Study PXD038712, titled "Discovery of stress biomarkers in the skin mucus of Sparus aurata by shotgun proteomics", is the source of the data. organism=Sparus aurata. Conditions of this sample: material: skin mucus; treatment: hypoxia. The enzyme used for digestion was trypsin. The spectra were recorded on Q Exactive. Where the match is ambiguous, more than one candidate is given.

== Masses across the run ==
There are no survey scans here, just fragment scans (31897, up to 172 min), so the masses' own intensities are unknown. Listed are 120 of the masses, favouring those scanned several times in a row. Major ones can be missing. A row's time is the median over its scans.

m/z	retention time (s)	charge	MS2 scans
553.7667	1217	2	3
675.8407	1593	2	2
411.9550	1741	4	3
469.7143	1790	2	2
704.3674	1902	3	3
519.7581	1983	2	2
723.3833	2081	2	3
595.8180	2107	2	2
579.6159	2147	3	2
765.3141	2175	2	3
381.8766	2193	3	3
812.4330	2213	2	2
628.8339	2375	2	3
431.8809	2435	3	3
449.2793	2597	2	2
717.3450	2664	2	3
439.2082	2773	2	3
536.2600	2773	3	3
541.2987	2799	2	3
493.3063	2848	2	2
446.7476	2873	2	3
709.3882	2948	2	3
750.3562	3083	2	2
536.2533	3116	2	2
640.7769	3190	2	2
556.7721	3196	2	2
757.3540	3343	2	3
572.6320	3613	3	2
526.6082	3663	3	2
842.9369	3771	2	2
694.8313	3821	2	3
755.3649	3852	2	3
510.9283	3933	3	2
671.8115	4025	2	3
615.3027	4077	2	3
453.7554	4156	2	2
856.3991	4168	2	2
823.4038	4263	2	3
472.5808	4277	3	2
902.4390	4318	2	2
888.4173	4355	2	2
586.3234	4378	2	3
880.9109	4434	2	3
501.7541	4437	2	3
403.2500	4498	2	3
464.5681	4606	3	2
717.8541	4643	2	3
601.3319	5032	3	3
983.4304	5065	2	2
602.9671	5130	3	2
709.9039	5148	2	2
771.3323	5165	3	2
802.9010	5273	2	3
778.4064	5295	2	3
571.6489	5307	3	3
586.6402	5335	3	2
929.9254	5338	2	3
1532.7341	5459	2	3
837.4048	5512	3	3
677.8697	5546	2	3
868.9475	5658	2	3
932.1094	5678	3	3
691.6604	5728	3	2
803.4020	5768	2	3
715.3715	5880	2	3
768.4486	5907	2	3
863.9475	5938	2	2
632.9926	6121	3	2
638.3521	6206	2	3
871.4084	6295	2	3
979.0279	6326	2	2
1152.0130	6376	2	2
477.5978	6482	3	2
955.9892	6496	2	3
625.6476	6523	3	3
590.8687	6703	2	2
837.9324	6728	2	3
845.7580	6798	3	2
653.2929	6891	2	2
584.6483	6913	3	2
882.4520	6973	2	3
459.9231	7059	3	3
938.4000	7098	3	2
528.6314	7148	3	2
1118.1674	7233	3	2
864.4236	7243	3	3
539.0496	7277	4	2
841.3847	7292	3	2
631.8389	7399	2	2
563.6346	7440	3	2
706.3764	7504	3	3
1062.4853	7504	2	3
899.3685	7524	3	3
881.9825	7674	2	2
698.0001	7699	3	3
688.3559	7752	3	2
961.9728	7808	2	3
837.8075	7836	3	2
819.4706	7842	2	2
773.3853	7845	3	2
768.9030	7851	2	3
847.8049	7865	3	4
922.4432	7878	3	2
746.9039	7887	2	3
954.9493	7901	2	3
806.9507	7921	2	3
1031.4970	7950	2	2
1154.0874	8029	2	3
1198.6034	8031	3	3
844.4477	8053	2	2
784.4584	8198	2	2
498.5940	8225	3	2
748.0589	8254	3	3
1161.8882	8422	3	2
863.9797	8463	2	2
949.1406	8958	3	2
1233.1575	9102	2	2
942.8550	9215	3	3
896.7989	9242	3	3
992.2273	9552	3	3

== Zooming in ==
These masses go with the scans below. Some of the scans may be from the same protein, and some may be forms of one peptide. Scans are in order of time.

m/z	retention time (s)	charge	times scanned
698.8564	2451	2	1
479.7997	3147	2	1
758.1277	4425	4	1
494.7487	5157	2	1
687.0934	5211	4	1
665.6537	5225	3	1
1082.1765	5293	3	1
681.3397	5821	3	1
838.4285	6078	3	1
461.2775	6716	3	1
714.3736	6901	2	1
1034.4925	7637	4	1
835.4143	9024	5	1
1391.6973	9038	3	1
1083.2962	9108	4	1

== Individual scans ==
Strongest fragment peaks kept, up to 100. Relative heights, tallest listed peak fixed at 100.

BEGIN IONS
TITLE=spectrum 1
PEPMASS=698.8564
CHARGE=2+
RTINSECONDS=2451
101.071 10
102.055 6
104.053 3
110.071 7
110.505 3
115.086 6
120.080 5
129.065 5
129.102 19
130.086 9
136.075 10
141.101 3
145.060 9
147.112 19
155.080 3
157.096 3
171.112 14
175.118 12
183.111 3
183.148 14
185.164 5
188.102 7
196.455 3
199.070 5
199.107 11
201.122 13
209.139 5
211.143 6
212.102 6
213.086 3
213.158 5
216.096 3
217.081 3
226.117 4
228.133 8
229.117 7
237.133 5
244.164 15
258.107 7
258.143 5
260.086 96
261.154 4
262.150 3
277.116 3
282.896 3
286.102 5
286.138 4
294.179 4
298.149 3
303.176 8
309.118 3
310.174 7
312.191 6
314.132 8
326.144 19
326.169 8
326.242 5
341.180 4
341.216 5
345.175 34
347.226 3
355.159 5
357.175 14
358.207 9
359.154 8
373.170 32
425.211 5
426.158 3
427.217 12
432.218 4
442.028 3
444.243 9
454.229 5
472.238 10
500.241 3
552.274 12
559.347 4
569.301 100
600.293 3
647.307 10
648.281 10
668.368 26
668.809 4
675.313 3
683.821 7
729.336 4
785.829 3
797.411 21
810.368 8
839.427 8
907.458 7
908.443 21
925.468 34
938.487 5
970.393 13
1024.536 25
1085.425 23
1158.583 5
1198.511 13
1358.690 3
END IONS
Top candidate: SGDIVQEVPNNPK [confident, 99%]
Annotation:
- 569.301: y5
- 260.086: b3
- 345.175: a4
- 373.170: b4
- 668.368: y6
- 1024.536: y9
- 797.411: y7
- 326.144: int PNN
- 147.112: y1
- 129.102: y1-H2O
- 244.164: y2
- 357.175: int VQE
- 201.122: int DI-CO
- 552.274: y5-NH3
- 101.071: Imm-Q
- 472.238: b5
- 444.243: a5
- 145.060: b2
- 358.207: y3
- 130.086: y1-NH3
- 228.133: int VQ
- 326.169: int EVP
- 258.107: int QE
- 229.117: int DI
- 212.102: int PN
- 102.055: Imm-E
- 454.229: b5-H2O
- 355.159: b4-H2O
- 185.164: int IV-CO
- 213.158: int IV
- 341.216: int IVQ
- 425.211: int VPNN
- 729.336: b7
- 341.180: y3-NH3
- 286.138: int GDI
- 600.293: b6
Probably co-isolated: TPLDC[Carbamidomethyl]YSQEQR/2 at m/z 698.81, with y1 175.118, b2 199.107, y2 303.176, b3 312.191, b4 427.217, y3 432.218, y5 647.307, y6 810.368, y7 970.393, y8 1085.425, y9 1198.511

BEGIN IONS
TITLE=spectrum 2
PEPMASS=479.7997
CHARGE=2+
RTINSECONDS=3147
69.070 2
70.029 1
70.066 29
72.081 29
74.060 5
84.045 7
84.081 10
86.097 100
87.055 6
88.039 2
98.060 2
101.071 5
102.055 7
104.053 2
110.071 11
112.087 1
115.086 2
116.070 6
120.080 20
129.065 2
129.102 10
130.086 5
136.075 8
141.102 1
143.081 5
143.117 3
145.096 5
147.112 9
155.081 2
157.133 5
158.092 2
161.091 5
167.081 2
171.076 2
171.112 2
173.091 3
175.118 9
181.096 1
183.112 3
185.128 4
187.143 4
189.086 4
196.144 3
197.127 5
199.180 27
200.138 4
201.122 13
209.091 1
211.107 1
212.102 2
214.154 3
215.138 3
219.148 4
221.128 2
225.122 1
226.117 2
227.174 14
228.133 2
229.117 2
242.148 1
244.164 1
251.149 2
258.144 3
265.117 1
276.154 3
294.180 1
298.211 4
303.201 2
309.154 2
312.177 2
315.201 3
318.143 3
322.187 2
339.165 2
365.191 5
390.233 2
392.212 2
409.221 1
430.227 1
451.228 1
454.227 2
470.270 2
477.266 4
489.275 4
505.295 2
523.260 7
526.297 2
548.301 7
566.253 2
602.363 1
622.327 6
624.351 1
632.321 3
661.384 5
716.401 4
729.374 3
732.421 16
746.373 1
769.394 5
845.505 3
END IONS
Top candidate: ILALASSGVK [confident, 99%]
Annotation:
- 86.097: Imm-L/I
- 72.081: Imm-V
- 199.180: a2
- 732.421: y8
- 227.174: b2
- 129.102: y1-H2O
- 84.081: Imm-K-NH3
- 147.112: y1
- 548.301: y6
- 661.384: y7
- 130.086: y1-NH3
- 157.133: int LA-CO
- 185.128: int LA
- 298.211: b3
- 477.266: y5
- 845.505: y9
- 390.233: y4
- 303.201: y3
- 322.187: y7-H2O^2

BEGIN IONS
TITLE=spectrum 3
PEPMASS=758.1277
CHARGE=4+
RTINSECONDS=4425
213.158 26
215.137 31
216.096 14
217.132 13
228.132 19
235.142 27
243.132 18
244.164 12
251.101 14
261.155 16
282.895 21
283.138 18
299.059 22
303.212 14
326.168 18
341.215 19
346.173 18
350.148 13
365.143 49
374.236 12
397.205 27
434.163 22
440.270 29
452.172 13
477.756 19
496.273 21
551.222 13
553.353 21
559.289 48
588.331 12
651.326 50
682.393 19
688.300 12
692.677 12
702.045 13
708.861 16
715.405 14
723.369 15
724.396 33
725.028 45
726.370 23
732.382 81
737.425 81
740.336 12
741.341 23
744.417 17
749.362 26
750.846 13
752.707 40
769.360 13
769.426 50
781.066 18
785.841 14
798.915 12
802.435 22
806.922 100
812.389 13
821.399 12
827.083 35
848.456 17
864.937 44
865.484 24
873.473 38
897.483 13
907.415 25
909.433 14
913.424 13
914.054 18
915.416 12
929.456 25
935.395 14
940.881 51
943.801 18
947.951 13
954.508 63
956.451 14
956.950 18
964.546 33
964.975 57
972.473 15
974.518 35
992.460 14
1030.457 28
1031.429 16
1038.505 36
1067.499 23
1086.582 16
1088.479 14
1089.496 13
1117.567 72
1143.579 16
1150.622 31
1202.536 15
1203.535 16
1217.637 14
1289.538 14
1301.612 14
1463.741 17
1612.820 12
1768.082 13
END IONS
Top candidate: NSSYVHGGLDSN[Deamidated]GKPVEAVYGQSEIHKR [likely, 75%] or NSSYVHGGLDSNGKPVEAVYGQSEIHKR isolated at M+1 [unlikely, 15%]
The extra dalton could be deamidation or an isotope peak.
Annotation for the leading candidate:
- 806.922: y14^2
- 1117.567: y9
- 954.508: y8
- 769.426: y6
- 559.289: y9^2
- 827.083: y23^3
- 440.270: y3
- 1030.457: b10
- 397.205: int PVEA
- 907.415: b18^2
- 434.163: b4-H2O
- 496.273: int PVEAV
- 553.353: y4
- 477.756: y8^2
- 682.393: y5
- 228.132: int GGL
- 956.950: b19^2
- 326.168: int PVE
- 708.861: y12^2
- 972.473: y27^3
- 303.212: y2
- 1289.538: b13
- 452.172: b4
- 947.951: b19-H2O^2
- 897.483: y7
- 915.416: b9
- 1612.820: y14
- 688.300: b6

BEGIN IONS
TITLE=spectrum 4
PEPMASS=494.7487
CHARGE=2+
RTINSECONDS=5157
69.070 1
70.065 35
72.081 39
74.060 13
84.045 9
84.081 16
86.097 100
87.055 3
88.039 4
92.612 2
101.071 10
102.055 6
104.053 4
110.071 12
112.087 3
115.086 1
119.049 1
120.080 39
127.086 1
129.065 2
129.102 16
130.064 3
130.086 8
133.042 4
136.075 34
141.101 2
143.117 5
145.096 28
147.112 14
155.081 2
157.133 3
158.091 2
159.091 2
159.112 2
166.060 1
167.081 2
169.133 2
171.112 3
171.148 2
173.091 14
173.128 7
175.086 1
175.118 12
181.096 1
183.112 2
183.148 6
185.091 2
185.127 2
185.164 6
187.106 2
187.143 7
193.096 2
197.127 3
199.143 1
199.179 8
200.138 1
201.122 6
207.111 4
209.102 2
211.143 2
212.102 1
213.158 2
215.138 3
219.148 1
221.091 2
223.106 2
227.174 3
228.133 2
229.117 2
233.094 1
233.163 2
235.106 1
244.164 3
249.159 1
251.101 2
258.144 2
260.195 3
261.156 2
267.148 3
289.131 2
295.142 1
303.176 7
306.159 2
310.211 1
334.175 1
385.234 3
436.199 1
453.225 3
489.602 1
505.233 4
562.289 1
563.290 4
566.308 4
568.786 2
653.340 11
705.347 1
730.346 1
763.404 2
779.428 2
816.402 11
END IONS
Top candidate: TAYSLFMR [confident, 99%]
Annotation:
- 86.097: Imm-L/I
- 120.080: Imm-F
- 136.075: Imm-Y
- 145.096: a2
- 173.091: b2
- 74.060: a1
- 175.118: y1
- 816.402: y6
- 653.340: y5
- 173.128: int SL-CO
- 201.122: int SL
- 566.308: y4
- 104.053: Imm-M
- 207.111: int AY-CO
- 453.225: y3
- 112.087: Imm-R-NH3
- 233.163: int LF-CO
- 251.101: int YS
- 223.106: int YS-CO
- 155.081: b2-H2O
- 158.091: y1-NH3
- 306.159: y2
- 261.156: int LF
- 289.131: y2-NH3
- 183.112: int SL-H2O
- 235.106: int AY
- 436.199: y3-NH3

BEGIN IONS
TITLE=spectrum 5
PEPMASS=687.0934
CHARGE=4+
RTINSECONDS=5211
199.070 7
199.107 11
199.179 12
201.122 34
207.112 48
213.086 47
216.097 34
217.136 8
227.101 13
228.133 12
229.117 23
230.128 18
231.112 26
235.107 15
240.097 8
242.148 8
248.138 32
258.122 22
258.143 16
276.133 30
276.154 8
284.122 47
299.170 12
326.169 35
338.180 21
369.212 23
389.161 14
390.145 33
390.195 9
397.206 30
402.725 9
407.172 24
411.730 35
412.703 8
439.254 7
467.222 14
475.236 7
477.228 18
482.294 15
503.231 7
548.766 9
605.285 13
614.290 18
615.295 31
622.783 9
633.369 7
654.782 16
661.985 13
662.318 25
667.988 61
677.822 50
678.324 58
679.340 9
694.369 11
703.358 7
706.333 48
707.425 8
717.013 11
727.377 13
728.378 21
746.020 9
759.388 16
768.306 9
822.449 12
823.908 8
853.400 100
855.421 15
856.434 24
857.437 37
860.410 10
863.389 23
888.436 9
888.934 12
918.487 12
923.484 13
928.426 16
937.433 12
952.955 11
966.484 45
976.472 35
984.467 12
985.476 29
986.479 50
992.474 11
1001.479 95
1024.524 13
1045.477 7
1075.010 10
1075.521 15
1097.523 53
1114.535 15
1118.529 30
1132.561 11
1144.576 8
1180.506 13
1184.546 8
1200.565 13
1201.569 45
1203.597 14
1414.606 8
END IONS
Top candidate: APDLISFPEEEPRETPDDRPGIHK [probable, 90%]
Annotation:
- 1001.479: y17^2
- 667.988: y17^3
- 284.122: b3
- 411.730: y7^2
- 1118.529: y19^2
- 397.206: b4
- 369.212: a4
- 759.388: y13^2
- 822.449: y7
- 888.934: y15^2 13C
- 992.474: y17-H2O^2
- 952.955: y16^2
- 717.013: y18^3
- 1075.010: y18^2
- 888.436: y15^2
- 402.725: y7-H2O^2
- 746.020: y19^3
- 823.908: y14^2
- 707.425: y6

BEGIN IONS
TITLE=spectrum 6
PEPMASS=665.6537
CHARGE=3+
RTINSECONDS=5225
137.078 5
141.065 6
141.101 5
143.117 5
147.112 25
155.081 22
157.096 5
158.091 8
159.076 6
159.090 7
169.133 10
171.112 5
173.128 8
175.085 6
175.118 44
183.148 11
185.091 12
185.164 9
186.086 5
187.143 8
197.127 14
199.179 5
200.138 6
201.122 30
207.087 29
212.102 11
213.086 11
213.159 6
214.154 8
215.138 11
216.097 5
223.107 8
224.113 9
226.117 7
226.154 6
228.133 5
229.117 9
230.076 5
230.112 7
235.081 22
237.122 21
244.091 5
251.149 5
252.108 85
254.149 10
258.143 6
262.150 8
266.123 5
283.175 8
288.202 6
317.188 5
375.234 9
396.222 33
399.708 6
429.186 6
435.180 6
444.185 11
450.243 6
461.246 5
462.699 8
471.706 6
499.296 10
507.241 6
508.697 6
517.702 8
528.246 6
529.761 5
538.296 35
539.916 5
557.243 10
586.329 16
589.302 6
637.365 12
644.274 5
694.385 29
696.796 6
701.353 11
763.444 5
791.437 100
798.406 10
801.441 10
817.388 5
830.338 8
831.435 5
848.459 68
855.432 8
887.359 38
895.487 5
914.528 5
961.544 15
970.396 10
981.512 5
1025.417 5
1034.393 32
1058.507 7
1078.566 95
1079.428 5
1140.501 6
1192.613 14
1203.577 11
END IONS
Top candidate: SGFHQSADGM[Oxidation]LGPGVYLSR [confident, 99%]
Annotation:
- 791.437: y7
- 848.459: y8
- 175.118: y1
- 887.359: b9
- 538.296: y4
- 396.222: y7^2
- 1034.393: b10
- 694.385: y6
- 961.544: y9
- 637.365: y5
- 444.185: b9^2
- 212.102: int GPG
- 970.396: b10-CH4SO
- 254.149: int PGV
- 557.243: b5
- 375.234: y3
- 830.338: b8
- 517.702: b10^2
- 262.150: y2
- 158.091: y1-NH3
- 508.697: b10-H2O^2
- 1140.501: b12-CH4SO
- 429.186: b4
- 435.180: b9-H2O^2
- 244.091: int ADG
- 644.274: b6
- 831.435: y8-NH3
Probably co-isolated: HNPSMSILFAGR/2 at m/z 665.34, with b2 252.108, y4 450.243, y7 763.444, y9 981.512, y10 1078.566, y11 1192.613

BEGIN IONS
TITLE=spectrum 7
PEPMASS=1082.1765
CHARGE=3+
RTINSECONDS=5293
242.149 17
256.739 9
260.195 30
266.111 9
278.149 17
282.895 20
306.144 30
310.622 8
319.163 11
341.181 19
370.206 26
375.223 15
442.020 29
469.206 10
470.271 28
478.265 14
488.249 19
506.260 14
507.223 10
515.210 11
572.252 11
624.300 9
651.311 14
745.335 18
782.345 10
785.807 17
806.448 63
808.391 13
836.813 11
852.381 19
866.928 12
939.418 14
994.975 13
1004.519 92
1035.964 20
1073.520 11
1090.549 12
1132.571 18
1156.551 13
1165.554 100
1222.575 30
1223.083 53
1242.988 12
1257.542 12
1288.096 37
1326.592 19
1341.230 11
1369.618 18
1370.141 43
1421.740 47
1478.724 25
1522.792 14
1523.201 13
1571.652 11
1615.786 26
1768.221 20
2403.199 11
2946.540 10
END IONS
Top candidate: TVTGFYMNPSASGDSIHSTSAQPTASSSVDIK isolated at M+1 [probable, 90%]
Annotation:
- 1165.554: y24^2
- 1004.519: y10
- 1223.083: y25^2 13C
- 1288.096: y26^2
- 260.195: y2
- 306.144: int TGF
- 1222.575: y25^2
- 1615.786: y16
- 1478.724: y15
- 488.249: b5-H2O
- 341.181: b4-H2O
- 1369.618: y27^2
- 1132.571: y11
- 375.223: y3
- 651.311: b6-H2O
- 478.265: a5
- 506.260: b5
- 808.391: y16^2
- 1156.551: y24-H2O^2
- 1073.520: y22^2
- 515.210: int PSASGD
- 469.206: int TGFY
- 782.345: b7-H2O

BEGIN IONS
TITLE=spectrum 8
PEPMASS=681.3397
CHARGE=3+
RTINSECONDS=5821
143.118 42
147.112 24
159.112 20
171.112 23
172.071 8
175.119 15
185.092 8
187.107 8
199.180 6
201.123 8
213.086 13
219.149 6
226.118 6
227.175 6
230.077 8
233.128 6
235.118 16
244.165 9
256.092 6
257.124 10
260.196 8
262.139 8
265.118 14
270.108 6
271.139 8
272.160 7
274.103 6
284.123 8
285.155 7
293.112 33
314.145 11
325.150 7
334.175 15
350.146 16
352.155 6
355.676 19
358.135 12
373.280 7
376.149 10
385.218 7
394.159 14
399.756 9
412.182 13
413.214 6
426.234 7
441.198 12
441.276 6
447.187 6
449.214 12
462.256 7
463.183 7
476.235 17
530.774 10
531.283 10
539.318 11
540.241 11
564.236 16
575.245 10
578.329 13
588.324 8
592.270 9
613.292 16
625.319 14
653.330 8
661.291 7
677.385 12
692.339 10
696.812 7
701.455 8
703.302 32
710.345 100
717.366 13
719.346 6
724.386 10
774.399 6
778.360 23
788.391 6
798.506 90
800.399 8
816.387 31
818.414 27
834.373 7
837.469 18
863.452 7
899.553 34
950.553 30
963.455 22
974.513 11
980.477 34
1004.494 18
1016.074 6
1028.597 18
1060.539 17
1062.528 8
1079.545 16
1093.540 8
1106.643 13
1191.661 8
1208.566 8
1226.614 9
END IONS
Top candidate: YPDAQQLFVGNVPHDVDK [confident, 98%]
Annotation:
- 710.345: y6
- 980.477: y9
- 703.302: b6
- 816.387: b7
- 147.112: y1
- 963.455: b8
- 355.676: y6^2
- 476.235: y4
- 613.292: y5
- 564.236: int PHDVD
- 350.146: int PHD
- 1079.545: y10
- 412.182: int PDAQ
- 449.214: int VPHD
- 358.135: b3-H2O
- 540.241: int PDAQQ
- 575.245: b5
- 692.339: y6-H2O
- 376.149: b3
- 1226.614: y11
- 1062.528: b9
- 262.139: y2
- 284.123: int PDA
- 271.139: int VGN
- 788.391: a7
- 447.187: b4
- 233.128: a2
Probably co-isolated: GIYETPGGTILLK/2 at m/z 681.39, with b2 171.112, y2 260.196, b3 334.175, y3 373.280, y7 701.455, y8 798.506, y9 899.553, y10 1028.597, y11 1191.661

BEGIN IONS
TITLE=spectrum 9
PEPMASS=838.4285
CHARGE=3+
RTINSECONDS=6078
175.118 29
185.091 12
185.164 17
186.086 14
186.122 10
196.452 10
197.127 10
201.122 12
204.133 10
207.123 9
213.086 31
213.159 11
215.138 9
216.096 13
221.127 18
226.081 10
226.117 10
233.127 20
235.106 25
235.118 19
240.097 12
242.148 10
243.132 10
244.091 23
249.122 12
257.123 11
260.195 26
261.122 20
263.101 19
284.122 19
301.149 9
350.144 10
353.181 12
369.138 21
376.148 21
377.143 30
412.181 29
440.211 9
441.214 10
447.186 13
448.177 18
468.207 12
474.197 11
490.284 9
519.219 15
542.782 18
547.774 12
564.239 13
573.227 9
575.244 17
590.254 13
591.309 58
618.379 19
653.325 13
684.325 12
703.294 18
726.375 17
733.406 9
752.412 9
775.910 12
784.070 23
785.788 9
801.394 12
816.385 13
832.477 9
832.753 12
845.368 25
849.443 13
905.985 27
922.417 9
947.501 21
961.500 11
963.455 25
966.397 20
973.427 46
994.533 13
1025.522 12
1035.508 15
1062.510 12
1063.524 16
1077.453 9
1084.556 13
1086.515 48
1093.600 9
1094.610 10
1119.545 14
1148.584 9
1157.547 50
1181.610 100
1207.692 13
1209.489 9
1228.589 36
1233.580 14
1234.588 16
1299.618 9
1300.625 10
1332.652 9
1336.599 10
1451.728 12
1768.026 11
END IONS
Relative to scan 8, this peptide measures about 471.27 Da heavier. Shared peaks include that scan's b3, b4, b5, b7 and b8. Moved by the same mass: scan 8's y1 to 618.379 (y5 here), y2 to 733.406 (y6 here), y4 to 947.501 (y8 here), y5 to 1084.556 (y9 here), y6 to 1181.610 (y10 here).
Top candidate: YPDAQQLFVGNVPHDVDKTELK [confident, 98%]
Annotation:
- 1181.610: y10
- 591.309: y10^2
- 412.181: int PDAQ
- 905.985: y16^2
- 260.195: y2
- 963.455: b8
- 784.070: y21^3
- 947.501: y8
- 376.148: b3
- 261.122: b2
- 233.127: a2
- 618.379: y5
- 284.122: int PDA
- 542.782: y9^2
- 726.375: y13^2
- 575.244: b5
- 1234.588: b11 13C
- 1233.580: b11
- 1119.545: b10
- 1084.556: y9
- 849.443: y15^2
- 447.186: b4
- 653.325: int PDAQQL
- 564.239: int PHDVD
- 816.385: b7
- 832.753: p-NH3^3
- 1025.522: y18-NH3^2
- 775.910: y14^2
- 961.500: y17-NH3^2
- 350.144: int PHD
- 733.406: y6
- 1332.652: b12
- 832.477: y7
- 490.284: y4

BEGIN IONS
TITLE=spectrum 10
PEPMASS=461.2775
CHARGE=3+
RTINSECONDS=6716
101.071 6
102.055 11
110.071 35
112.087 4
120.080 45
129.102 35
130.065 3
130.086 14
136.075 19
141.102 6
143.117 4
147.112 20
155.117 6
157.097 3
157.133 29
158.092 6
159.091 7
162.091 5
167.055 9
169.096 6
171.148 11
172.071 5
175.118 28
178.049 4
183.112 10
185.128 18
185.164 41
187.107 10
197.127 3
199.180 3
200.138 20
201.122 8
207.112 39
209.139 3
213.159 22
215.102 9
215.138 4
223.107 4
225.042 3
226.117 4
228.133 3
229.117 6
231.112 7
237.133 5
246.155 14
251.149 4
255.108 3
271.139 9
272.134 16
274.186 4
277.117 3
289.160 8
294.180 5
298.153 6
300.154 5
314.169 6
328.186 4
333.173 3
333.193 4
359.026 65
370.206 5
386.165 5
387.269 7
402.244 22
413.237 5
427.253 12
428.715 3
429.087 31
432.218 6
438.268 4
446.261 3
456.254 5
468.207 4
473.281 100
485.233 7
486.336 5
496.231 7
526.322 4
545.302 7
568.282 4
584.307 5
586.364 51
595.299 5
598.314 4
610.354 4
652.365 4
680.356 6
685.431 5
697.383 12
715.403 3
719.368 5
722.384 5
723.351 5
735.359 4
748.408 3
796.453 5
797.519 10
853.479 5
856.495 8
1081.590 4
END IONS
Top candidate: VLVDVGNVIAINR [confident, 99%]
Annotation:
- 473.281: y4
- 586.364: y5
- 185.164: a2
- 175.118: y1
- 213.159: b2
- 402.244: y3
- 272.134: y2-NH3
- 427.253: b4
- 697.383: b7
- 271.139: int VGN
- 289.160: y2
- 856.495: y8
- 158.092: y1-NH3
- 314.169: int VDV
- 680.356: b7-NH3
- 796.453: b8
- 386.165: int DVGN
- 685.431: y6
- 456.254: y4-NH3
- 370.206: int VGNV
- 526.322: b5
- 112.087: Imm-R-NH3
- 328.186: int LVD

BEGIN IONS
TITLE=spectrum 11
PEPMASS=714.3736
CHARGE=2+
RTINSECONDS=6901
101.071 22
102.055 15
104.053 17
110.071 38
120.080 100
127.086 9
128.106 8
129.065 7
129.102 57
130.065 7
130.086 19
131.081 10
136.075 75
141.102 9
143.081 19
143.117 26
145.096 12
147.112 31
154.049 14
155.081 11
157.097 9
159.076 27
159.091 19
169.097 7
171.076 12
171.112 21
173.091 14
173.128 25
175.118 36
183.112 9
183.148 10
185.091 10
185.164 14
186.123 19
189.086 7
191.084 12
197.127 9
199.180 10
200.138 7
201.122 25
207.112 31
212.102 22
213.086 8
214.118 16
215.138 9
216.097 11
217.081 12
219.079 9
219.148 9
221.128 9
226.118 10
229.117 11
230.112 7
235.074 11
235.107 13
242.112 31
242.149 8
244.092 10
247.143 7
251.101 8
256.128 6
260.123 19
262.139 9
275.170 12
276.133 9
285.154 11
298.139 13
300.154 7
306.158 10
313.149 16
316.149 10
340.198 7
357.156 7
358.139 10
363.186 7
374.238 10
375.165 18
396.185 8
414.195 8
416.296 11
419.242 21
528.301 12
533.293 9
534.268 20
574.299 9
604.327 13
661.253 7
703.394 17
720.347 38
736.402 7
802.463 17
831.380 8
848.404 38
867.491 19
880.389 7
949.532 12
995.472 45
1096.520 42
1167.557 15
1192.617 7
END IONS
Top candidate: VTDYFVVAGLTDK [confident, 99%]
Annotation:
- 120.080: Imm-F
- 136.075: Imm-Y
- 129.102: y1-H2O
- 147.112: y1
- 201.122: b2
- 173.128: a2
- 130.086: y1-NH3
- 802.463: y8
- 703.394: y7
- 604.327: y6
- 298.139: b3-H2O
- 949.532: y9
- 316.149: b3
- 533.293: y5
- 262.139: y2
- 183.112: b2-H2O
- 242.149: int AGL
- 363.186: y3
Probably co-isolated: TGTATFQWDIMR/2 at m/z 713.84, with b2 159.076, y1 175.118, b3 260.123, y2 306.158, y3 419.242, y4 534.268, y5 720.347, y6 848.404, y7 995.472, y8 1096.520, y9 1167.557

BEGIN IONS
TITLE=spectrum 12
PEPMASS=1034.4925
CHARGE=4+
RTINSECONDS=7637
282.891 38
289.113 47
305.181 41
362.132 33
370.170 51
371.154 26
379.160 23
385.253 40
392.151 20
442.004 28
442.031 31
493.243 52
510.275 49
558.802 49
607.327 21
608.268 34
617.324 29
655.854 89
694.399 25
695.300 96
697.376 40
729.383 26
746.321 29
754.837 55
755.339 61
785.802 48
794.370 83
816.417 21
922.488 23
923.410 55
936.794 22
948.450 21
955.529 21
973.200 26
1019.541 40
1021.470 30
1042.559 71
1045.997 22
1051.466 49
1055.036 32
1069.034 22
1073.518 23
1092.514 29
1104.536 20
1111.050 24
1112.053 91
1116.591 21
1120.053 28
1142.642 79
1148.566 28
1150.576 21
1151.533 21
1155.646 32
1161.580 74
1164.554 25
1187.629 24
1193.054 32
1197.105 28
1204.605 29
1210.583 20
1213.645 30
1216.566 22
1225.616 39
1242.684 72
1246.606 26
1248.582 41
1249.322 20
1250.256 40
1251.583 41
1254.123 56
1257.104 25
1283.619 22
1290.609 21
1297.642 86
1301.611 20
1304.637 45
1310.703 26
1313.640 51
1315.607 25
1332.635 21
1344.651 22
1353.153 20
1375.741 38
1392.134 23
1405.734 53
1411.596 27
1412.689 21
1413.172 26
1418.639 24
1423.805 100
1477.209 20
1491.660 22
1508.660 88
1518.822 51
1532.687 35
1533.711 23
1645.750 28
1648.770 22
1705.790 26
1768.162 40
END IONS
Top candidate: SNSVGGPLQSLDYSQRPGHGVSTTSLPC[Carbamidomethyl]SLQEVSDGMGTK isolated at M+1 [probable, 90%]
Annotation:
- 695.300: y7
- 1508.660: y14
- 794.370: y8
- 755.339: y14^2 13C
- 754.837: y14^2
- 923.410: y9
- 493.243: y5
- 370.170: b4-H2O
- 1313.640: b26^2
- 1051.466: y10
- 289.113: b3
- 1304.637: b26-H2O^2
- 1248.582: b25-NH3^2
- 305.181: y3
- 1251.583: y12
- 608.268: y6
- 746.321: y14-NH3^2
- 371.154: b4-NH3
- 1257.104: b25^2
- 1164.554: y11
- 379.160: int YSQ
- 1533.711: b15
- 1353.153: b27-H2O^2

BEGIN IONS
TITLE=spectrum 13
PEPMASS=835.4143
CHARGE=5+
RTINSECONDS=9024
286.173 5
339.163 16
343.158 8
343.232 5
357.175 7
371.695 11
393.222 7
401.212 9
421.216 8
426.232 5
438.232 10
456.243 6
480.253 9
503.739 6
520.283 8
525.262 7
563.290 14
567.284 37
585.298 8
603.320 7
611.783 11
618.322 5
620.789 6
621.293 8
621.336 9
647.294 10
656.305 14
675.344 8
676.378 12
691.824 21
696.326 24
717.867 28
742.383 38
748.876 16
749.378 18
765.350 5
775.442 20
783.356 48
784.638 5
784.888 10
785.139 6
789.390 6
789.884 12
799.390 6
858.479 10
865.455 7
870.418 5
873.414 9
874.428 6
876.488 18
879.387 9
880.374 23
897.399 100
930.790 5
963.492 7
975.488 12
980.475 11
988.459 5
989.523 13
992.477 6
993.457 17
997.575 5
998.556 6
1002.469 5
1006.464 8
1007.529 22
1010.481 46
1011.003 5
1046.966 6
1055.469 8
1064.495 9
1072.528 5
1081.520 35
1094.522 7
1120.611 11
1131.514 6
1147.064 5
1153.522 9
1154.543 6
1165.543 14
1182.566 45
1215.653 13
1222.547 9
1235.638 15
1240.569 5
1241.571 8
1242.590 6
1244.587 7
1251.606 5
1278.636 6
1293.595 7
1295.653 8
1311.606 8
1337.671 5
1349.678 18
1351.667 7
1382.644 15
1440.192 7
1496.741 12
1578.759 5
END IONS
Top candidate: AALPSHVVTMLDNFPTNLHPMSQFSAAITALNSESSFAR [confident, 99%]
Annotation:
- 897.399: y8
- 783.356: y7
- 1010.481: y9
- 1182.566: y11
- 567.284: y5
- 1081.520: y10
- 696.326: y6
- 880.374: y8-NH3
- 1007.529: b10
- 775.442: b8
- 876.488: b9
- 749.378: b14^2 13C
- 1349.678: b13
- 993.457: y9-NH3
- 748.876: b14^2
- 1235.638: b12
- 563.290: int PTNLH
- 1165.543: y11-NH3
- 989.523: b10-H2O
- 1496.741: b14
- 676.378: b7
- 1120.611: b11
- 858.479: b9-H2O
- 879.387: y8-H2O
- 1064.495: y10-NH3
- 480.253: y4
- 421.216: int PSHV
- 1295.653: y12
- 520.283: int PSHVV
- 343.158: int LDN
- 675.344: b13^2
- 393.222: y3
- 992.477: y9-H2O
- 618.322: b12^2
- 286.173: int AIT
- 765.350: y7-H2O
- 1251.606: b23^2
- 426.232: int PTNL

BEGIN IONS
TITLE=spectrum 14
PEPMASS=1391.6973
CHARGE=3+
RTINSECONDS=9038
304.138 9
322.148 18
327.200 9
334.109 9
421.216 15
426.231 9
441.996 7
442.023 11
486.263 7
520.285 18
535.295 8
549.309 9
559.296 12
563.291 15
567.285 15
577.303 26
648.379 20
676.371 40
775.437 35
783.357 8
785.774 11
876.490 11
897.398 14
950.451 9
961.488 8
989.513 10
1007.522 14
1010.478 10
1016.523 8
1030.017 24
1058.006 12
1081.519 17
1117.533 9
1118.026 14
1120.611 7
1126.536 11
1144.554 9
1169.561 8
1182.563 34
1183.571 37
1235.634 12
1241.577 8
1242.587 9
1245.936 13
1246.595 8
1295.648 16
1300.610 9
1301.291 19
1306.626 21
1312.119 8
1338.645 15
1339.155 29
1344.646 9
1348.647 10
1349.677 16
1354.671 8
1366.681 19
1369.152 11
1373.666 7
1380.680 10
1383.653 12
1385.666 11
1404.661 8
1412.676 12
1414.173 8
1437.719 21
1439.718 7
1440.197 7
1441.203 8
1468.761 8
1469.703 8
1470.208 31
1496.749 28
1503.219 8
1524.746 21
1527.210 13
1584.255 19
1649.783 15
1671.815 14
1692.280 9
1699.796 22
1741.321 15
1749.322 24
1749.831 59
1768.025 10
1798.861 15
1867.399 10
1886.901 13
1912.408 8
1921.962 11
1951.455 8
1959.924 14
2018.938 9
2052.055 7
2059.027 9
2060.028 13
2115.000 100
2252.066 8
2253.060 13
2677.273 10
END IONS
The same neutral mass as scan 13, at another charge and at about the same time. The peaks in common include that scan's b14, y5, y7, y8, y9, y10, y11 and y12.
Top candidate: AALPSHVVTMLDNFPTNLHPMSQFSAAITALNSESSFAR [probable, 90%]
Annotation:
- 2115.000: y20
- 1749.831: y32^2 13C
- 676.371: b7
- 1183.571: y11 13C
- 775.437: b8
- 1182.563: y11
- 1339.155: y25^2
- 1496.749: b14
- 577.303: b6
- 1030.017: b19^2
- 1749.322: y32^2
- 1699.796: y31^2
- 1524.746: y15
- 1306.626: y36^3
- 1437.719: y14
- 648.379: a7
- 1366.681: y13
- 520.285: int PSHVV
- 322.148: int PSH
- 1081.519: y10
- 1295.648: y12
- 1349.677: b13
- 421.216: int PSHV
- 563.291: int PTNLH
- 567.285: y5
- 1798.861: y33^2
- 1671.815: y16
- 1007.522: b10
- 1118.026: y21-NH3^2
- 897.398: y8
- 1886.901: y18
- 2253.060: y21 13C
- 1527.210: y28^2
- 2060.028: b19 13C
- 1412.676: y26^2
- 1235.634: b12
- 1058.006: y20^2
- 559.296: b6-H2O
- 1921.962: b18
- 876.490: b9
- 1126.536: y21^2
- 1385.666: p-H2O^3
- 989.513: b10-H2O
- 1010.478: y9
- 1867.399: y34^2
- 2677.273: y25
- 1117.533: y21-H2O^2
- 549.309: a6
- 426.231: int PTNL
- 2059.027: b19
- 1242.587: b23-H2O^2
- 304.138: int PSH-H2O
- 1469.703: y27^2
- 2252.066: y21
- 783.357: y7
- 961.488: b18^2
- 1120.611: b11

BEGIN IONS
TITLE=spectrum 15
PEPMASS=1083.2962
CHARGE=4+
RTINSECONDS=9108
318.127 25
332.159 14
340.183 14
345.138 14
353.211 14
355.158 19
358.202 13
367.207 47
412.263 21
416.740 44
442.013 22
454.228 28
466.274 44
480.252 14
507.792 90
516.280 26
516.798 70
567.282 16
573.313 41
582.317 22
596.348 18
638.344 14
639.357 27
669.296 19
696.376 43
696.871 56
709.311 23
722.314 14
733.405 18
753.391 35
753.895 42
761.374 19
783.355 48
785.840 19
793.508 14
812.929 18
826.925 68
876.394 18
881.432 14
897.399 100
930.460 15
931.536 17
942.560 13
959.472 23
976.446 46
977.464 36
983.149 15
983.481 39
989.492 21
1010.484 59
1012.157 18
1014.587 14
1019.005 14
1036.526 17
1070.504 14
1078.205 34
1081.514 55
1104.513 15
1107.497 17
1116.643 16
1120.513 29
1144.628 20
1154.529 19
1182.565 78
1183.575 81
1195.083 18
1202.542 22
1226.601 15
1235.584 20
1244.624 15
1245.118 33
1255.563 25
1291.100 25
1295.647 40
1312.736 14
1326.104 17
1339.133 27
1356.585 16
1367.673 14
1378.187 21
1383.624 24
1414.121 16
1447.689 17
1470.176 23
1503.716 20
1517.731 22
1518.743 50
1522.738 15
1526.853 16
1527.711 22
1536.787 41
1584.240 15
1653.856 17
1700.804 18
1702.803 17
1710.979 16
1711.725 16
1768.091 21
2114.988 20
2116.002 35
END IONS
Top candidate: RAALPSHVVTMLDNFPTNLHPMSQFSAAITALNSESSFAR isolated at M+1 [likely, 65%] or RAALPSHVVTMLDNFPTN[Deamidated]LHPMSQFSAAITALNSESSFAR [unlikely, 25%]
The extra dalton could be deamidation or an isotope peak.
Annotation for the leading candidate:
- 897.399: y8
- 507.792: b10-H2O^2
- 1183.575: y11 13C
- 1182.565: y11
- 516.798: b10^2
- 826.925: b15^2
- 1010.484: y9
- 696.871: b13^2 13C
- 1081.514: y10
- 783.355: y7
- 367.207: b7^2
- 466.274: b9^2
- 416.740: b8^2
- 696.376: b13^2
- 753.895: b14^2 13C
- 573.313: b11-H2O^2
- 1295.647: y12
- 2116.002: y20 13C
- 753.391: b14^2
- 1339.133: y25^2
- 582.317: b11^2
- 1517.731: b28^2
- 412.263: b4
- 2114.988: y20
- 596.348: b6
- 733.405: b7
- 1012.157: b28^3
- 931.536: b9
- 567.282: y5
- 332.159: int VTM
- 480.252: y4
- 1014.587: b10-H2O
- 358.202: b7-H2O^2

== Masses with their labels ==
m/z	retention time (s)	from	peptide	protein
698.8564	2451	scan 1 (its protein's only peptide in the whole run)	SGDIVQEVPNNPK	Probable E3 ubiquitin-protein ligase TRIML1 (A0A671Z263) (rests on one peptide)
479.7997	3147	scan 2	ILALASSGVK	LZIC
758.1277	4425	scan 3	NSSYVHGGLDSN[Deamidated]GKPVEAVYGQSEIHKR (uncertain)	G3BP1
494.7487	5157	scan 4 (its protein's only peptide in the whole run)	TAYSLFMR	COA7 (rests on one peptide)
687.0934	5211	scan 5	APDLISFPEEEPRETPDDRPGIHK	DENND4C
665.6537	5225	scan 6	SGFHQSADGM[Oxidation]LGPGVYLSR	PARP catalytic domain-containing protein (A0A671XHZ7)
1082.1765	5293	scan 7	TVTGFYMNPSASGDSIHSTSAQPTASSSVDIK isolated at M+1	DENND4C
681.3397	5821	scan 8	YPDAQQLFVGNVPHDVDK	G3BP1
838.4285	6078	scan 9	YPDAQQLFVGNVPHDVDKTELK	G3BP1
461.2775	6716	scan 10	VLVDVGNVIAINR	PARP catalytic domain-containing protein (A0A671XHZ7)
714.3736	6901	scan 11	VTDYFVVAGLTDK	DENND4C
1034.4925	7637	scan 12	SNSVGGPLQSLDYSQRPGHGVSTTSLPC[Carbamidomethyl]SLQEVSDGMGTK isolated at M+1	DENND4C
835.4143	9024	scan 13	AALPSHVVTMLDNFPTNLHPMSQFSAAITALNSESSFAR	Citrate synthase (A0A0B4KJH3)
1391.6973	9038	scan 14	AALPSHVVTMLDNFPTNLHPMSQFSAAITALNSESSFAR	Citrate synthase (A0A0B4KJH3)
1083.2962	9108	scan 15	RAALPSHVVTMLDNFPTNLHPMSQFSAAITALNSESSFAR isolated at M+1 (uncertain)	Citrate synthase (A0A0B4KJH3)

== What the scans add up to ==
- Scans 3, 8 and 9: 3 peptides of GTPase activating protein (SH3 domain) binding protein 1 (G3BP1, A0A671US19). These scans cover residues 37-64 and 353-374 of its 497 residues.
- Scans 5, 7, 11 and 12: 4 peptides of DENN domain containing 4C (DENND4C, A0A671YX40). These scans cover residues 9-21, 1562-1617 and 1651-1690 of its 1925 residues.
- Scans 6 and 10: 2 peptides of PARP catalytic domain-containing protein (A0A671XHZ7). These scans cover residues 47-65 and 87-99 of its 168 residues.
- Scans 13, 14 and 15: 2 peptides of Citrate synthase (CS, A0A0B4KJH3). These scans cover residues 147-186 of its 469 residues.